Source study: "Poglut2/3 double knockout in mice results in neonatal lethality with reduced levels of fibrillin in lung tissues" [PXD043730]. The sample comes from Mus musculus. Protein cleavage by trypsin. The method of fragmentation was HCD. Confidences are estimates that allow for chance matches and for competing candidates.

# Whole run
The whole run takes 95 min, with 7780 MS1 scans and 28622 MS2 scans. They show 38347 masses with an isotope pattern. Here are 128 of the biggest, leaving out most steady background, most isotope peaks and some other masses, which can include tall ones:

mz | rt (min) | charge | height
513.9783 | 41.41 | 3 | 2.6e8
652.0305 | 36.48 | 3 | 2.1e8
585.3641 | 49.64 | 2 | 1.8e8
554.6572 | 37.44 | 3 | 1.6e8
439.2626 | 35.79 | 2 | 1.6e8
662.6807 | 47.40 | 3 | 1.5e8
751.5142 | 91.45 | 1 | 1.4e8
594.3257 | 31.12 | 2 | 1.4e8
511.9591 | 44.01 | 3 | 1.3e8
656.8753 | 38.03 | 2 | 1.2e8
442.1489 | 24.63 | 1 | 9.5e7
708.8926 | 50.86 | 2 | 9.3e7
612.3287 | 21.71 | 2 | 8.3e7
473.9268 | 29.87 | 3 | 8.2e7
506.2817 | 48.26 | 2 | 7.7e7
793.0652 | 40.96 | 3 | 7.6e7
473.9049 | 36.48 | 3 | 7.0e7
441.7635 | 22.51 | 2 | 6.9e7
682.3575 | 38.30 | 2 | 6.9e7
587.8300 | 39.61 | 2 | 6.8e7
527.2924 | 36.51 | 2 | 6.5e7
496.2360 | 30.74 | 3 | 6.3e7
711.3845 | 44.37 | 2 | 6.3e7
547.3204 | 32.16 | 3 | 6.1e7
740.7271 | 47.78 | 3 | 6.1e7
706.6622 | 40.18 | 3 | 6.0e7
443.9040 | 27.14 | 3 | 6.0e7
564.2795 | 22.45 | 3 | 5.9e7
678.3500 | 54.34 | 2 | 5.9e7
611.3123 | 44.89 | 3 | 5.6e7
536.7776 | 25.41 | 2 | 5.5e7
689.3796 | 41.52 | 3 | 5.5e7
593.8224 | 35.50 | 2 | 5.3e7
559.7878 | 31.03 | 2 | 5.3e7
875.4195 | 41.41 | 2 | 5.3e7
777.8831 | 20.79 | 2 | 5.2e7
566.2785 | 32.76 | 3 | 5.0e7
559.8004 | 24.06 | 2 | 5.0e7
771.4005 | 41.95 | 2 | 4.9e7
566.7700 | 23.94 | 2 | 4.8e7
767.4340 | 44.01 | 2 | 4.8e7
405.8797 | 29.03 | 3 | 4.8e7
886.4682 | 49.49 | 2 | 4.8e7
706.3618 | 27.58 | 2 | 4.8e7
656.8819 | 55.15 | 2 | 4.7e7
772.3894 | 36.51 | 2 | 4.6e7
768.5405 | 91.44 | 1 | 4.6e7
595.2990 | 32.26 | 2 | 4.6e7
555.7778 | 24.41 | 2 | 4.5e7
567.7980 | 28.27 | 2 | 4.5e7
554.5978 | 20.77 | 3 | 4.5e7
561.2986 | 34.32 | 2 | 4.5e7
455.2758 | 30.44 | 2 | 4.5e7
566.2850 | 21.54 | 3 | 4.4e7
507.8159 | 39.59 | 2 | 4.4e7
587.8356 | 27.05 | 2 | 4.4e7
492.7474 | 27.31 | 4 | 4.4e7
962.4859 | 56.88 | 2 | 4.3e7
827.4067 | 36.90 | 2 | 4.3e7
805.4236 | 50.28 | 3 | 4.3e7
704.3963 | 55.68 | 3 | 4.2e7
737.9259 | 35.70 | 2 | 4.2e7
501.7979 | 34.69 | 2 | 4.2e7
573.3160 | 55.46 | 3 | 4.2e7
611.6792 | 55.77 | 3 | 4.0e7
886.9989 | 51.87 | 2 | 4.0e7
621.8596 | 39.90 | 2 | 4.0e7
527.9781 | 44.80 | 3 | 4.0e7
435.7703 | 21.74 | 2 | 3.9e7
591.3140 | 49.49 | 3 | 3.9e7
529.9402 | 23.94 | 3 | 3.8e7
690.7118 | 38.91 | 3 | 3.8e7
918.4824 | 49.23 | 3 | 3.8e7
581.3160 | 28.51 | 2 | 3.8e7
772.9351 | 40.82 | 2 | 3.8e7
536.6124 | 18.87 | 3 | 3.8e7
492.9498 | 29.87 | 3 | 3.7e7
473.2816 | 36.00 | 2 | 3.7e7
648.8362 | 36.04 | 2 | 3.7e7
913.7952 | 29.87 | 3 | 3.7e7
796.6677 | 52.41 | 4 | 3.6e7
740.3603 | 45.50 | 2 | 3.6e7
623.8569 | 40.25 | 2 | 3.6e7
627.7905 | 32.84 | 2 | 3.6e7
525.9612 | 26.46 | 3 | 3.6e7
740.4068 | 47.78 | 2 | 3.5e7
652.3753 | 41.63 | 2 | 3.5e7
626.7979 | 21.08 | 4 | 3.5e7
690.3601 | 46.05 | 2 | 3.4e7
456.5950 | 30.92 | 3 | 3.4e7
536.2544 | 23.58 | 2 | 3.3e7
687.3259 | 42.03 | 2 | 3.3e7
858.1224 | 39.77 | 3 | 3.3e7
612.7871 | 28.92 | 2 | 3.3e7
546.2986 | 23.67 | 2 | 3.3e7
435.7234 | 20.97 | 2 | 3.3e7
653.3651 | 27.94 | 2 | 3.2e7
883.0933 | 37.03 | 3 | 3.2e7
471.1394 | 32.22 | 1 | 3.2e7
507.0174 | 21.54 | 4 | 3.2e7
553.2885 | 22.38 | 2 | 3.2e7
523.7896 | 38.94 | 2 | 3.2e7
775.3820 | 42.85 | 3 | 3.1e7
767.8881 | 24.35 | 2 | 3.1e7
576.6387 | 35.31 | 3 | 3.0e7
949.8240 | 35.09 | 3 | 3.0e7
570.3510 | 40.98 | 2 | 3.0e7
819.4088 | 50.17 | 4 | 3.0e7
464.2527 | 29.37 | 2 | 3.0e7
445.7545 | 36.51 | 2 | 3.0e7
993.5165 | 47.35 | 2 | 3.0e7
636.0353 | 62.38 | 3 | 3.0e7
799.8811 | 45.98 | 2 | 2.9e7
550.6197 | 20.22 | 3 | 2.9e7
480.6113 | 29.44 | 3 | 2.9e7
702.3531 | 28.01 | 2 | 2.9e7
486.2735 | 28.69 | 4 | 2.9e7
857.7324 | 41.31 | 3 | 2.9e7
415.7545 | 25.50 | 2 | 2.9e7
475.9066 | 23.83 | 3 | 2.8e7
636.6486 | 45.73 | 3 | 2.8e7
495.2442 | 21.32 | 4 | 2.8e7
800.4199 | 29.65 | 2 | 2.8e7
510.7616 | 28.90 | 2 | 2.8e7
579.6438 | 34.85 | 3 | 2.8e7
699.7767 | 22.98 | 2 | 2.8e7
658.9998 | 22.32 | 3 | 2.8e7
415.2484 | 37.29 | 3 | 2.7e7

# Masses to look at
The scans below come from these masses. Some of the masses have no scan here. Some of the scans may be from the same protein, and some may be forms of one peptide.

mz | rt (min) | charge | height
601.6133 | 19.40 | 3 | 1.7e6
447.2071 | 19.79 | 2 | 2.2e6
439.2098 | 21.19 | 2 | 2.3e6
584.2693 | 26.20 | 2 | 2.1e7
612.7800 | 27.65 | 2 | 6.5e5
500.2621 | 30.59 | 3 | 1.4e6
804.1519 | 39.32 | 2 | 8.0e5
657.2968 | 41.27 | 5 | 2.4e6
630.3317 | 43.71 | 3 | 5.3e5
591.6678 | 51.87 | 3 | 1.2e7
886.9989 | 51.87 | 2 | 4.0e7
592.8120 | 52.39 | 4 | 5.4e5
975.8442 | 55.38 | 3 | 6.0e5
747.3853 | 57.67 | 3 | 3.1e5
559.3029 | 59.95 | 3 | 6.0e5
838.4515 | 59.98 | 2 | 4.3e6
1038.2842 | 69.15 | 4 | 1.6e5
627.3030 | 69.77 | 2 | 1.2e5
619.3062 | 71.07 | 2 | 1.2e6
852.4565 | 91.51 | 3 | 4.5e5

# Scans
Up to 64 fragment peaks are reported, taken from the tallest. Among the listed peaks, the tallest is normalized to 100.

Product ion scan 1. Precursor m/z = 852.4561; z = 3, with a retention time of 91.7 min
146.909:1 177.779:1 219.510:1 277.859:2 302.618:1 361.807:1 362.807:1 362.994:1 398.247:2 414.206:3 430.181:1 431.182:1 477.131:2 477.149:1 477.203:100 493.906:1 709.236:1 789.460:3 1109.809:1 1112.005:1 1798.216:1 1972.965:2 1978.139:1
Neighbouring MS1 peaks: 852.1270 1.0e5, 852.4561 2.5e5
Peptide: unassigned

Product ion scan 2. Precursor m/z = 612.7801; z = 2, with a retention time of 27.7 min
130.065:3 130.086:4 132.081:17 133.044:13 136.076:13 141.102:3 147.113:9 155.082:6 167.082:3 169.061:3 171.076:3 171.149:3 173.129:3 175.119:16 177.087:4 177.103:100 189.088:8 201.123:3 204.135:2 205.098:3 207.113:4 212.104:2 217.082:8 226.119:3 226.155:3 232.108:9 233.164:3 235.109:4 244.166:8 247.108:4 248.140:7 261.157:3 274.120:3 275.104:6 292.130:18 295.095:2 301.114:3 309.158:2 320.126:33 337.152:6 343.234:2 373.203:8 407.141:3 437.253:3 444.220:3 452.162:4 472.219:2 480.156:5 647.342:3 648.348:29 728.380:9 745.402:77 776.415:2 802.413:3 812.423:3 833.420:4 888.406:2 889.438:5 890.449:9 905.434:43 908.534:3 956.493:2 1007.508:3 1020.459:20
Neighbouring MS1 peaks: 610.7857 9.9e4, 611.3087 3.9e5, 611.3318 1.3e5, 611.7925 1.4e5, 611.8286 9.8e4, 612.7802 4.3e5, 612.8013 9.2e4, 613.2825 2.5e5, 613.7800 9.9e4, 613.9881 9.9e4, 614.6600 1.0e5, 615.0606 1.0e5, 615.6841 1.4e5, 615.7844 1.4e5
Peptide: (+57.02)-FDC(+57.02)PPNYVR - 0.85; alternatively anything else - 0.15
From: Fibulin-2 (Fbln2, P37889)
Identified fragments:
175.12 y1
437.25 y3
648.35 y5
745.40 y6
373.20 y6(2+)
905.43 y7
1020.46 y8
205.10 b1
320.13 b2
480.16 b3
728.38 y6-NH3
888.41 y7-NH3
177.10 a1
292.13 a2
452.16 a3
212.10 internal PN
309.16 internal PPN
472.22 internal PPNY
133.04 immonium C(cam)
136.08 immonium Y

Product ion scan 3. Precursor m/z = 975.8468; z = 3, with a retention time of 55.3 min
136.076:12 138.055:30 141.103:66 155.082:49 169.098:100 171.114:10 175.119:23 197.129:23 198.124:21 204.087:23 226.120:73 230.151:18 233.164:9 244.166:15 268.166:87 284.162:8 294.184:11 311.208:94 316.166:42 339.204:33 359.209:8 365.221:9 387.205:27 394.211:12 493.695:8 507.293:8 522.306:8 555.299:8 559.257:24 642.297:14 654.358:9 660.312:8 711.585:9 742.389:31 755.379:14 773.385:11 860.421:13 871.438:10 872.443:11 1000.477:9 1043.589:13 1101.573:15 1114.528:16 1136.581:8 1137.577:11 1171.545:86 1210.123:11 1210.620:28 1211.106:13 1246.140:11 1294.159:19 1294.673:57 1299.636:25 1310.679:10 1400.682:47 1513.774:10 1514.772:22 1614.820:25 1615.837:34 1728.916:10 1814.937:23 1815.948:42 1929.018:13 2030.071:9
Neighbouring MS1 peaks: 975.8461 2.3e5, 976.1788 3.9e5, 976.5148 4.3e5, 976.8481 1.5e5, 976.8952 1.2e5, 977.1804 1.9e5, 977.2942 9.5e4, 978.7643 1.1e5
Peptide: IGPAPAFAGDTISLTITKGNEEGYFVTR - 0.99
From: Fibulin-2 (Fbln2, P37889)
Identified fragments:
175.12 y1
522.31 y4
742.39 y6
871.44 y7
1000.48 y8
1114.53 y9
1171.55 y10
1299.64 y11
1400.68 y12
1513.77 y13
1614.82 y14
1814.94 y16
1136.58 y21(2+)
1210.12 y22(2+)
1294.16 y24(2+)
171.11 b2
268.17 b3
339.20 b4
507.29 b6
654.36 b7
311.21 a4
226.12 internal GPA
316.17 internal PAF
387.21 internal APAF
555.30 internal PAPAFA
559.26 internal PAFAGD
136.08 immonium Y
872.44 y7 13C
1210.62 y22(2+) 13C
1615.84 y14 13C
1815.95 y16 13C

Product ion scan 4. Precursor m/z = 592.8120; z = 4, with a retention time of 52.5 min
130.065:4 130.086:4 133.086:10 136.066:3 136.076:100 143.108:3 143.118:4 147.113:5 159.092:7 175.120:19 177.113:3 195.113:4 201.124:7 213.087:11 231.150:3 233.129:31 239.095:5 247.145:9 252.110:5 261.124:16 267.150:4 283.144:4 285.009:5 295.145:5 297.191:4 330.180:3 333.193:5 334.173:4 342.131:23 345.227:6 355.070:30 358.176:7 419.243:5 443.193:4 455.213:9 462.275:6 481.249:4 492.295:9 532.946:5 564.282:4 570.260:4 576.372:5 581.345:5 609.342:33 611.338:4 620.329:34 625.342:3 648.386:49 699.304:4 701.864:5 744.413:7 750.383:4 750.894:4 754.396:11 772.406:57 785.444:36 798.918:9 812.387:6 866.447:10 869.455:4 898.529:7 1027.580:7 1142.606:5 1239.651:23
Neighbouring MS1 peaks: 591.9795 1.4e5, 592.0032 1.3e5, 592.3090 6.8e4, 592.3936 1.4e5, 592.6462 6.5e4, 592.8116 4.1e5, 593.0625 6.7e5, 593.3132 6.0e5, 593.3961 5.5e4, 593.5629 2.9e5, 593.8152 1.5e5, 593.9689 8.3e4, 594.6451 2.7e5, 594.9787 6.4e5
Peptide: KSVFFYPPYPDEIHGVFAVR - 0.99
From: Arylsulfatase A (Arsa, P50428)
Identified fragments:
175.12 y1
345.23 y3
492.30 y4
648.39 y6
785.44 y7
898.53 y8
1027.58 y9
1142.61 y10
1239.65 y11
620.33 y11(2+)
701.86 y12(2+)
750.38 y13(2+)
798.92 y14(2+)
532.95 y14(3+)
462.28 b4
609.34 b5
772.41 b6
869.46 b7
297.19 b3-H2O
754.40 b6-H2O
581.35 a5
744.41 a6
195.11 internal PP
213.09 internal PD
233.13 internal YP-CO
247.15 internal VF
261.12 internal YP
267.15 internal FF-CO
295.15 internal FF
342.13 internal PDE
358.18 internal YPP
455.21 internal PDEI
481.25 internal SVFF
570.26 internal PPYPD
699.30 internal PPYPDE
136.08 immonium Y

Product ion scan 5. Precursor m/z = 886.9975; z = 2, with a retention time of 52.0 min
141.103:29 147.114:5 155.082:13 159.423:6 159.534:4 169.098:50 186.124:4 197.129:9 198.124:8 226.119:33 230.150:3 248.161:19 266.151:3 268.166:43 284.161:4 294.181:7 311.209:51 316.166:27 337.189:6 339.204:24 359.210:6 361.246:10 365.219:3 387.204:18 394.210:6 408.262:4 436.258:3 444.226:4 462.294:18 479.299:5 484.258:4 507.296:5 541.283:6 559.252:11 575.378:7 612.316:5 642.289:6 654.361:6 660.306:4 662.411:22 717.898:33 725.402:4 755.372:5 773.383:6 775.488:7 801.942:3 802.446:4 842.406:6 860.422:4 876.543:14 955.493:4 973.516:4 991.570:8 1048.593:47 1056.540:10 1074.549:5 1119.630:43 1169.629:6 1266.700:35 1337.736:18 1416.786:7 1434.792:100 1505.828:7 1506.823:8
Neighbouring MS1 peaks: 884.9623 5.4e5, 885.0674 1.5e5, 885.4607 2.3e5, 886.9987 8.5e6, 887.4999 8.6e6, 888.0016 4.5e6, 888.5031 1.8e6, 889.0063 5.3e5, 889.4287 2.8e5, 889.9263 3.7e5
Relative to scan 3, the neutral mass is about 1152.54 Da lighter. The peaks in common include scan 3's b3, b4, b6 and b7. Shifted by that mass, divided by the ion's charge: scan 3's y14 to 462.29 (y4 here), y16 to 662.41 (y6 here), y24(2+) to 717.90 (y14(2+) here).
Peptide: IGPAPAFAGDTISLTITK - 0.99
From: Fibulin-2 (Fbln2, P37889)
Identified fragments:
147.11 y1
248.16 y2
361.25 y3
462.29 y4
575.38 y5
662.41 y6
775.49 y7
876.54 y8
991.57 y9
1048.59 y10
1119.63 y11
1266.70 y12
1337.74 y13
1434.79 y14
717.90 y14(2+)
1505.83 y15
801.94 y16(2+)
268.17 b3
339.20 b4
436.26 b5
507.30 b6
654.36 b7
725.40 b8
230.15 y2-H2O
1416.79 y14-H2O
311.21 a4
408.26 a5
479.30 a6
141.10 internal PA-CO
155.08 internal GP
169.10 internal PA
226.12 internal GPA
266.15 internal PAP
316.17 internal PAF
337.19 internal PAPA
387.20 internal APAF
444.23 internal PAFAG
484.26 internal PAPAF
559.25 internal PAFAGD
802.45 y16(2+) 13C
1506.82 y15 13C

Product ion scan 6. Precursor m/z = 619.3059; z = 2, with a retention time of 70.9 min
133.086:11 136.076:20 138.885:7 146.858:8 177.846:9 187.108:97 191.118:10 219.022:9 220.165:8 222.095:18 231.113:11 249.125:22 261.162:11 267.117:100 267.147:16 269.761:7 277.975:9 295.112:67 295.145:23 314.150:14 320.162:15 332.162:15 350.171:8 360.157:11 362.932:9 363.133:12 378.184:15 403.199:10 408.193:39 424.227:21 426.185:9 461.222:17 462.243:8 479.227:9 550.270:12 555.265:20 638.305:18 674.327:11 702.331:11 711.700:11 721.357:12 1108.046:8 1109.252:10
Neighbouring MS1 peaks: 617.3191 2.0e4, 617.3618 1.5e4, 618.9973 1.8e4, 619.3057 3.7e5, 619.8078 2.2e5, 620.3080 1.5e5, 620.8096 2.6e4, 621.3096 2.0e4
Peptide: MYIFFTTFAP - 0.99
From: Fibulin-2 (Fbln2, P37889)
Identified fragments:
187.11 y2
295.11 b2
408.19 b3
555.27 b4
702.33 b5
267.12 a2
231.11 internal FT-H2O
249.13 internal FT
261.16 internal IF
295.15 internal FF
320.16 internal TFA
332.16 internal FTT-H2O
350.17 internal FTT
424.23 internal YIF
136.08 immonium Y

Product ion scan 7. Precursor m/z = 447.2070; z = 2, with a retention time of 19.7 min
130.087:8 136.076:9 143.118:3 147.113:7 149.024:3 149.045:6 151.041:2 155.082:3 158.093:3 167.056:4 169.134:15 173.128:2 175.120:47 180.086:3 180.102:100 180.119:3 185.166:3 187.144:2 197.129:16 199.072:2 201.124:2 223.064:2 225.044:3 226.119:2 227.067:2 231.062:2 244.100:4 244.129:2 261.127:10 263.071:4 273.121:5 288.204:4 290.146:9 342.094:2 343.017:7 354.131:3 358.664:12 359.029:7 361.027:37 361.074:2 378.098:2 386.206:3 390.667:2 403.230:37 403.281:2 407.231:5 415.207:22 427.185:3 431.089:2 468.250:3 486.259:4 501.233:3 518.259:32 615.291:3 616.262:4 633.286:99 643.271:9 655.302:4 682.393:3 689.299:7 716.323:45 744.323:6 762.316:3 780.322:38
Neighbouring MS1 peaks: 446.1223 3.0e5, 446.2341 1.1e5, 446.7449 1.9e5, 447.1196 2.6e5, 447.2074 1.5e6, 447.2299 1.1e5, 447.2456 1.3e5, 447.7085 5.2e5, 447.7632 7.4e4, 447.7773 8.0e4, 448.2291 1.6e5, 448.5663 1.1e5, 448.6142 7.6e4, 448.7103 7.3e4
Peptide: LM(+15.99)DDLDR - 0.99
From: Protein S100-A6 (S100a6, P14069)
Identified fragments:
175.12 y1
290.15 y2
403.23 y3
518.26 y4
633.29 y5
780.32 y6
390.67 y6(2+)
261.13 b2
158.09 y1-NH3
273.12 y2-NH3
386.21 y3-NH3
501.23 y4-NH3
616.26 y5-NH3
716.32 y6-CH4SO
762.32 y6-H2O
358.66 y6-CH4SO(2+)
197.13 b2-CH4SO
427.19 b4-CH4SO
415.21 precursor-CH4SO(2+)
231.06 internal DD
263.07 internal M(+15.99)D
378.10 internal M(+15.99)DD

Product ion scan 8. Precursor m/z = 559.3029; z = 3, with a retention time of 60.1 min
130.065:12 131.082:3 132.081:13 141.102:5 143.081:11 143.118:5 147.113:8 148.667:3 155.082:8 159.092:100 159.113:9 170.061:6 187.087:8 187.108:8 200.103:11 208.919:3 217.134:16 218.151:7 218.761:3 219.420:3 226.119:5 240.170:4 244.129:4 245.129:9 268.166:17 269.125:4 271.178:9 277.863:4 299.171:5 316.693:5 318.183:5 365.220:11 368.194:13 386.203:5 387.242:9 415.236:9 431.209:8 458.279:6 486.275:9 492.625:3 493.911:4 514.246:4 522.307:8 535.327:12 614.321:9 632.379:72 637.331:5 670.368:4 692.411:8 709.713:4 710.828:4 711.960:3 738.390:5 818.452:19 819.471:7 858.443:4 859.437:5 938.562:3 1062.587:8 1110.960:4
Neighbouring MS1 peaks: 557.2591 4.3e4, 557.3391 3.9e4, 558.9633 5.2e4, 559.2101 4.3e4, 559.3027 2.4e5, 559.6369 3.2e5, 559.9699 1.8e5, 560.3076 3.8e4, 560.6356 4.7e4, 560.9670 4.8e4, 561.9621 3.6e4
Peptide: AAGVSVEPFWPGLFAK - 0.99
From: Large ribosomal subunit protein P1 (Rplp1, P47955)
Identified fragments:
147.11 y1
218.15 y2
365.22 y3
535.33 y5
268.17 y5(2+)
632.38 y6
316.69 y6(2+)
818.45 y7
1062.59 y9
143.08 b2
200.10 b3
299.17 b4
386.20 b5
614.32 b7
858.44 b9
637.33 y11-NH3(2+)
368.19 b5-H2O
271.18 a4
155.08 internal PG
159.11 internal VS-CO
187.11 internal VS
217.13 internal PF-CO
226.12 internal GVS-H2O
244.13 internal GVS
245.13 internal PF
318.18 internal GLF
415.24 internal PGLF
431.21 internal PFW
486.28 internal PGLFA
159.09 immonium W

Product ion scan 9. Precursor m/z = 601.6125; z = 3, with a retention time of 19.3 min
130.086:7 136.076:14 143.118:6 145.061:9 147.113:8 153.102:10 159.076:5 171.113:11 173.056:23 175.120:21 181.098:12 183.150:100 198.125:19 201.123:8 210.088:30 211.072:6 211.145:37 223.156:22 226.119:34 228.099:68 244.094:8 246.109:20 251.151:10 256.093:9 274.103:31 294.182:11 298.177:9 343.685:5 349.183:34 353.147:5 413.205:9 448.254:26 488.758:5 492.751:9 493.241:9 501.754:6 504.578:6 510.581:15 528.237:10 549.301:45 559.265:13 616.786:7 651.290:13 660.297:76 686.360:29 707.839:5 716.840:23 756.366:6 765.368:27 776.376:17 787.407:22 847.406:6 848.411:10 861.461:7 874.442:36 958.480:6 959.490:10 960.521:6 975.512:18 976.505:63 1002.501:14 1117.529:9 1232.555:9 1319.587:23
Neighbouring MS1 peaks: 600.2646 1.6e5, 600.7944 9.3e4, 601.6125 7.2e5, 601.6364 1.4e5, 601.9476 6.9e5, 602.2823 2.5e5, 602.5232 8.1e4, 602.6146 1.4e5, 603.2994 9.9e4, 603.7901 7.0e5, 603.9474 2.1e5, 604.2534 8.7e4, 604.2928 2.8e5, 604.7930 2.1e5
Peptide: DGTPLSDDQSTHTVSSR - 0.99
From: Inactive tyrosine-protein kinase 7 (Ptk7, Q8BKG3)
Identified fragments:
175.12 y1
349.18 y3
448.25 y4
549.30 y5
686.36 y6
343.69 y6(2+)
787.41 y7
874.44 y8
1002.50 y9
501.75 y9(2+)
1117.53 y10
559.27 y10(2+)
1232.56 y11
616.79 y11(2+)
1319.59 y12
660.30 y12(2+)
716.84 y13(2+)
765.37 y14(2+)
510.58 y14(3+)
173.06 b2
274.10 b3
492.75 y9-H2O(2+)
493.24 y9-NH3(2+)
651.29 y12-H2O(2+)
707.84 y13-H2O(2+)
756.37 y14-H2O(2+)
256.09 b3-H2O
353.15 b4-H2O
145.06 a2
246.11 a3
159.08 internal GT
183.15 internal PL-CO
201.12 internal LS
211.15 internal PL
244.09 internal DQ
298.18 internal PLS
413.21 internal PLSD

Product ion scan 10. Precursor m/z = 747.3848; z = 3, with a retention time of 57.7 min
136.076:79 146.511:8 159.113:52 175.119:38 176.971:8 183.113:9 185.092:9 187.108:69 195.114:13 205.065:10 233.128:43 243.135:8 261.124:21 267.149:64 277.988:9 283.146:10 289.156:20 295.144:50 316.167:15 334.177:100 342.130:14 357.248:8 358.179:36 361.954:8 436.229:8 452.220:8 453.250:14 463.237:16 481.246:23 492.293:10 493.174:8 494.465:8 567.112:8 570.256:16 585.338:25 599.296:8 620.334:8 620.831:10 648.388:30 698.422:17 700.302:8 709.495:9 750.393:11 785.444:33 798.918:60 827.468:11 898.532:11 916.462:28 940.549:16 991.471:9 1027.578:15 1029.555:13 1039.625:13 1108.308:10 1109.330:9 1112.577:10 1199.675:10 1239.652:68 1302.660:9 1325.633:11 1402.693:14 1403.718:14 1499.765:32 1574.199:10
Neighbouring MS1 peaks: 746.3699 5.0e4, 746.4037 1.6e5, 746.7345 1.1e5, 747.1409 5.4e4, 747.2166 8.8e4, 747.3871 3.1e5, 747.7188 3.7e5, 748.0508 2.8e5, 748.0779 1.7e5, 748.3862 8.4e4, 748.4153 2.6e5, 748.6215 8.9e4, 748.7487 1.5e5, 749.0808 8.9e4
Against scan 4, this peptide measures about 128.09 Da lighter. Shared peaks include that scan's y6, y7, y8, y9, y11, y11(2+), y13(2+) and y14(2+). Moved by the same mass: that scan's b5 to 481.25 (b4 here).
Peptide: SVFFYPPYPDEIHGVFAVR - 0.99
From: Arylsulfatase A (Arsa, P50428)
Identified fragments:
175.12 y1
492.29 y4
648.39 y6
785.44 y7
898.53 y8
1027.58 y9
1239.65 y11
620.33 y11(2+)
1402.69 y12
1499.77 y13
750.39 y13(2+)
798.92 y14(2+)
187.11 b2
334.18 b3
481.25 b4
316.17 b3-H2O
463.24 b4-H2O
159.11 a2
453.25 a4
195.11 internal PP
233.13 internal YP-CO
243.14 internal EI
261.12 internal YP
267.15 internal FF-CO
295.14 internal FF
342.13 internal PDE
358.18 internal YPP
570.26 internal PPYPD
136.08 immonium Y
620.83 y11(2+) 13C

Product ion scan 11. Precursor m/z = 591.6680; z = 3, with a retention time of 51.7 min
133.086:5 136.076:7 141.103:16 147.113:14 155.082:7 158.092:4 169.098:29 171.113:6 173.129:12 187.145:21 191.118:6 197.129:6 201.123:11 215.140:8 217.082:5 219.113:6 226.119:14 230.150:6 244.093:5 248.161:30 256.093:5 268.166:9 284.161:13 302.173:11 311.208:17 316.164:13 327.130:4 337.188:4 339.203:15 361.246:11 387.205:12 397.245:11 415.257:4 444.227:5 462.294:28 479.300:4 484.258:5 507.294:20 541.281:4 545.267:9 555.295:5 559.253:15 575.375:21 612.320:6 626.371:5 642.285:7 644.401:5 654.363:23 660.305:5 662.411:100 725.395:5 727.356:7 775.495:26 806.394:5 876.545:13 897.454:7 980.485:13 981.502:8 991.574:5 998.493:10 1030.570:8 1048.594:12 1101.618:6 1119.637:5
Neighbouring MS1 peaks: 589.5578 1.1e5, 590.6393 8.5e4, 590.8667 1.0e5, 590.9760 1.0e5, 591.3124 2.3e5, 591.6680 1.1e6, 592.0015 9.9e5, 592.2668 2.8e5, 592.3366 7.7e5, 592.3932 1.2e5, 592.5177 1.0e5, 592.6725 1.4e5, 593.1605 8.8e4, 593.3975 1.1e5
Same neutral mass as scan 5, in a different charge state and at about the same time. The peaks in common include scan 5's y4, y5, y6, y7, y8, y9, y10 and y11.
Peptide: IGPAPAFAGDTISLTITK - 0.99
From: Fibulin-2 (Fbln2, P37889)
Identified fragments:
147.11 y1
248.16 y2
361.25 y3
462.29 y4
575.38 y5
662.41 y6
775.50 y7
876.55 y8
991.57 y9
1048.59 y10
1119.64 y11
171.11 b2
268.17 b3
339.20 b4
507.29 b6
654.36 b7
725.40 b8
897.45 b10
998.49 b11
230.15 y2-H2O
644.40 y6-H2O
1030.57 y10-H2O
1101.62 y11-H2O
980.49 b11-H2O
311.21 a4
479.30 a6
626.37 a7
141.10 internal PA-CO
155.08 internal GP
169.10 internal PA
173.13 internal IS-CO
187.15 internal TI-CO
191.12 internal AF-CO
197.13 internal TI-H2O
201.12 internal IS
215.14 internal TI
217.08 internal DT
219.11 internal AF
226.12 internal GPA
244.09 internal AGD
284.16 internal TIS-H2O
302.17 internal TIS
316.16 internal PAF
337.19 internal PAPA
387.21 internal APAF
415.26 internal TISL
444.23 internal PAFAG
484.26 internal PAPAF
555.30 internal PAPAFA
559.25 internal PAFAGD

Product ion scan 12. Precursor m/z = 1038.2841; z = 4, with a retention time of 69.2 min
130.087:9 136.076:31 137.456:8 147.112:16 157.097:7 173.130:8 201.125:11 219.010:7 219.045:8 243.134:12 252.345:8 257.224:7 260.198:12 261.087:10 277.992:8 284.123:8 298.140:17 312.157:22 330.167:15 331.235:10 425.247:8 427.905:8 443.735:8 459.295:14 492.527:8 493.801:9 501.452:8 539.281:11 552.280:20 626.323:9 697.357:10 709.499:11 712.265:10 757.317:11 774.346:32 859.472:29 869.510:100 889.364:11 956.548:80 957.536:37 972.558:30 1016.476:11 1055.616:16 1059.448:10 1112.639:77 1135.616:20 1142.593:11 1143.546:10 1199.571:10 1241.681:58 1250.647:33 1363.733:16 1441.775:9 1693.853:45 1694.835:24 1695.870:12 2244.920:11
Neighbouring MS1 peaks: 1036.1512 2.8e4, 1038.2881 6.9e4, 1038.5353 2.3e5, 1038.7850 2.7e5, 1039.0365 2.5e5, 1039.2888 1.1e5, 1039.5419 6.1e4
Peptide: LTAHEPPLLYDLSQDPGENYNVLESIEGVSPEALQALK - 0.90
From: Arylsulfatase A (Arsa, P50428)
Identified fragments:
147.11 y1
260.20 y2
331.24 y3
459.30 y4
869.51 y8
956.55 y9
1055.62 y10
1112.64 y11
1241.68 y12
552.28 b5
859.47 b8
972.56 b9
1135.62 b10
1250.65 b11
1363.73 b12
1693.85 b15
130.09 y1-NH3
157.10 internal GV
173.13 internal LS-CO
201.13 internal LS
243.13 internal LE
284.12 internal PGE
298.14 internal PEA
312.16 internal LES-H2O
330.17 internal LES
539.28 internal PEALQ
136.08 immonium Y

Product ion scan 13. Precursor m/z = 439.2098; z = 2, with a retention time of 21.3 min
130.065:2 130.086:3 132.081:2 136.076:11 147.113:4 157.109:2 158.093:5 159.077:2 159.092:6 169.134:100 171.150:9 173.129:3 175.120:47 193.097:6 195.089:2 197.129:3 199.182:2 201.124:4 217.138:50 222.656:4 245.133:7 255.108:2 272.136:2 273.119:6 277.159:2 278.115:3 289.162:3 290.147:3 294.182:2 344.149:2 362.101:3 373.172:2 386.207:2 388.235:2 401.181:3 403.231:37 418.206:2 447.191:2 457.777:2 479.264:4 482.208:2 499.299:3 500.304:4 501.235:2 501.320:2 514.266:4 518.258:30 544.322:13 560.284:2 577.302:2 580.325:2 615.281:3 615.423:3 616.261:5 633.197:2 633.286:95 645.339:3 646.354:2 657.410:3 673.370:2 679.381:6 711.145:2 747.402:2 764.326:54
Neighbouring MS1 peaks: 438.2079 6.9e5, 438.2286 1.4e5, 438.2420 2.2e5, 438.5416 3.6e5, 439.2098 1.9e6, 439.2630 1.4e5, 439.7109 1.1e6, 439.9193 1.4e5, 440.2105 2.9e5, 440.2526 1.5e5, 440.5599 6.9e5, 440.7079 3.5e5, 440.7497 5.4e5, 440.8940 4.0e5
Relative to scan 7, this peptide measures about 15.99 Da lighter. Recurring here: that scan's y1, y2, y3, y4 and y5. Moved by the same mass: that scan's b2 to 245.13, y6 to 764.33.
Peptide: LMDDLDR - 0.99
From: Protein S100-A6 (S100a6, P14069)
Identified fragments:
175.12 y1
290.15 y2
403.23 y3
518.26 y4
633.29 y5
764.33 y6
245.13 b2
157.11 y1-H2O
158.09 y1-NH3
272.14 y2-H2O
273.12 y2-NH3
386.21 y3-NH3
501.24 y4-NH3
615.28 y5-H2O
616.26 y5-NH3
217.14 a2
344.15 internal DDL
362.10 internal MDD

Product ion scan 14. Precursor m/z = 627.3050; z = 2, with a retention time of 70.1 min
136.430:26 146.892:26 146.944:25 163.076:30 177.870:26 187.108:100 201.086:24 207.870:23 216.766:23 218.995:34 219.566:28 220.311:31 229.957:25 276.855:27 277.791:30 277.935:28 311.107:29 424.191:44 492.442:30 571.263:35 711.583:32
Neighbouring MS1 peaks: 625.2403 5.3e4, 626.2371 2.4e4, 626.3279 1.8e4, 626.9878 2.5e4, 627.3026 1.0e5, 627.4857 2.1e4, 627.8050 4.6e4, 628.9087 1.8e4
Against scan 6, the neutral mass is about 16.00 Da heavier. Recurring here: scan 6's y2. Shifted by that mass: scan 6's b2 to 311.11, b3 to 424.19, b4 to 571.26.
Peptide: M(+15.99)YIFFTTFAP - 0.90
From: Fibulin-2 (Fbln2, P37889)
Identified fragments:
187.11 y2
311.11 b2
424.19 b3
571.26 b4

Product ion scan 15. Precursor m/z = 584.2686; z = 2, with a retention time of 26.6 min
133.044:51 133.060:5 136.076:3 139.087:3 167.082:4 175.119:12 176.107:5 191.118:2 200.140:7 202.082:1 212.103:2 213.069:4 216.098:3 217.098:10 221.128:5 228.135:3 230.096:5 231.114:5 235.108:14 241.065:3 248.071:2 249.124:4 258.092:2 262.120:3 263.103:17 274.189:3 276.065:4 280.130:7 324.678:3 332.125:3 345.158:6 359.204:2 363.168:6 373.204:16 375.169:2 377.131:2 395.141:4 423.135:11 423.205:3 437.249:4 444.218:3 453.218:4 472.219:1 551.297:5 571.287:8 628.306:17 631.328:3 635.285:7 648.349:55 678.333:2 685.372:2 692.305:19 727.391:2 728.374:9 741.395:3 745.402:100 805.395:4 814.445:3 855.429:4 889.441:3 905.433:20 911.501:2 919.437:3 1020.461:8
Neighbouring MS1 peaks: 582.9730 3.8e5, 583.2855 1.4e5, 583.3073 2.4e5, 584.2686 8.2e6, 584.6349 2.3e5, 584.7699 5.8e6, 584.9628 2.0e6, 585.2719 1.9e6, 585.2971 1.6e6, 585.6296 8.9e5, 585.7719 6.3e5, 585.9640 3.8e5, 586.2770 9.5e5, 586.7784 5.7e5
Relative to scan 2, this peptide measures about 57.02 Da lighter. The peaks in common include scan 2's y1, y3, y5, y6, y6(2+), y7 and y8. Shifted by that mass: scan 2's b2 to 263.10, b3 to 423.14.
Peptide: FDC(+57.02)PPNYVR - 0.99
From: Fibulin-2 (Fbln2, P37889)
Identified fragments:
175.12 y1
274.19 y2
437.25 y3
551.30 y4
648.35 y5
324.68 y5(2+)
745.40 y6
373.20 y6(2+)
905.43 y7
453.22 y7(2+)
1020.46 y8
263.10 b2
423.14 b3
631.33 y5-NH3
728.37 y6-NH3
235.11 a2
395.14 a3
212.10 internal PN
230.10 internal C(+57.02)P-CO
248.07 internal DC(+57.02)-CO
258.09 internal C(+57.02)P
276.07 internal DC(+57.02)
375.17 internal PNY
472.22 internal PPNY
571.29 internal PPNYV
133.04 immonium C(cam)
136.08 immonium Y
Probably mixed in: FTNIGPDTM(+15.99)R, charge 2, m/z 584.28; its peaks: b2 249.12, b3 363.17, y3 423.21, y5 635.29, y6 692.31, y7 805.40, y8 919.44

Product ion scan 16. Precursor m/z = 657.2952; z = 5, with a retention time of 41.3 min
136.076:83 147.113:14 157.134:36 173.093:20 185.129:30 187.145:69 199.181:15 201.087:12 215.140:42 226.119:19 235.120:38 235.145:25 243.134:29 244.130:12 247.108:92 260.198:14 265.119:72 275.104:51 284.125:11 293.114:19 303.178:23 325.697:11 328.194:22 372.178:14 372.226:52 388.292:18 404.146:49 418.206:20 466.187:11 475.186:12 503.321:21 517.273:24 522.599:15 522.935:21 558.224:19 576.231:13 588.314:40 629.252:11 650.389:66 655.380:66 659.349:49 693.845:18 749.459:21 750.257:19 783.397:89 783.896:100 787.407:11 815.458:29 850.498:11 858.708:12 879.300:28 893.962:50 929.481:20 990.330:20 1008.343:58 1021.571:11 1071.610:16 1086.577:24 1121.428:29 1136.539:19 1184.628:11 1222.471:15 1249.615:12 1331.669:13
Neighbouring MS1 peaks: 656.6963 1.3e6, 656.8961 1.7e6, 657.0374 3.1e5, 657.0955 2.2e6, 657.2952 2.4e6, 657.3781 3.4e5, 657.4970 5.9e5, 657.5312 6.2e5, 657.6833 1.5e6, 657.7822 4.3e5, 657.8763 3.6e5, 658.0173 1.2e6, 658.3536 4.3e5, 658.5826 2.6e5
Peptide: unknown
Part of the spectrum fits: LASTLVHLGEYQAAVDGAR, charge 3, m/z 657.68; its peaks: b2 185.13, y3 303.18, y4 418.21, y5 517.27, y6 588.31, y7 659.35, y8 787.41, b10 1021.57, y11 1136.54, b11 1184.63, y12 1249.62

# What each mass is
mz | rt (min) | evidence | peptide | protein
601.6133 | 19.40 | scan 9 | DGTPLSDDQSTHTVSSR | Ptk7
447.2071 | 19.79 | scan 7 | LM(+15.99)DDLDR | S100a6
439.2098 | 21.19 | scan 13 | LMDDLDR | S100a6
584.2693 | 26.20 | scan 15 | FDC(+57.02)PPNYVR | Fbln2
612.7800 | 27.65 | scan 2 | (+57.02)-FDC(+57.02)PPNYVR | Fbln2
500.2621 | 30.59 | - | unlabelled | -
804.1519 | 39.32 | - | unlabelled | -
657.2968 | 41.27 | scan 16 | unlabelled | -
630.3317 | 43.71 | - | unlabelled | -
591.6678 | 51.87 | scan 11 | IGPAPAFAGDTISLTITK | Fbln2
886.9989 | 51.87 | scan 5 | IGPAPAFAGDTISLTITK | Fbln2
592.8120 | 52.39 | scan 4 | KSVFFYPPYPDEIHGVFAVR | Arsa
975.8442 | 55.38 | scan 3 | IGPAPAFAGDTISLTITKGNEEGYFVTR | Fbln2
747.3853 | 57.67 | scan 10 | SVFFYPPYPDEIHGVFAVR | Arsa
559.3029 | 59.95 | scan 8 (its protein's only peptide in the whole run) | AAGVSVEPFWPGLFAK | Rplp1 (rests on one peptide)
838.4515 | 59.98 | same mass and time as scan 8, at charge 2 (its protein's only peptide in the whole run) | AAGVSVEPFWPGLFAK | Rplp1 (rests on one peptide)
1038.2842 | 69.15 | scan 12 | LTAHEPPLLYDLSQDPGENYNVLESIEGVSPEALQALK | Arsa
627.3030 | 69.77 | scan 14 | M(+15.99)YIFFTTFAP | Fbln2
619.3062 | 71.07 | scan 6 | MYIFFTTFAP | Fbln2
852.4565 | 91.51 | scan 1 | unlabelled | -

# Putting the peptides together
- Scans 2, 3, 5, 6, 11, 14 and 15: 4 peptides of Fibulin-2 (Fbln2, P37889). These scans cover residues 1091-1099, 1143-1170 and 1212-1221 of its 1221 residues.
- Scans 4, 10 and 12: 3 peptides of Arylsulfatase A (Arsa, P50428). These scans cover residues 370-389 and 419-456 of its 506 residues.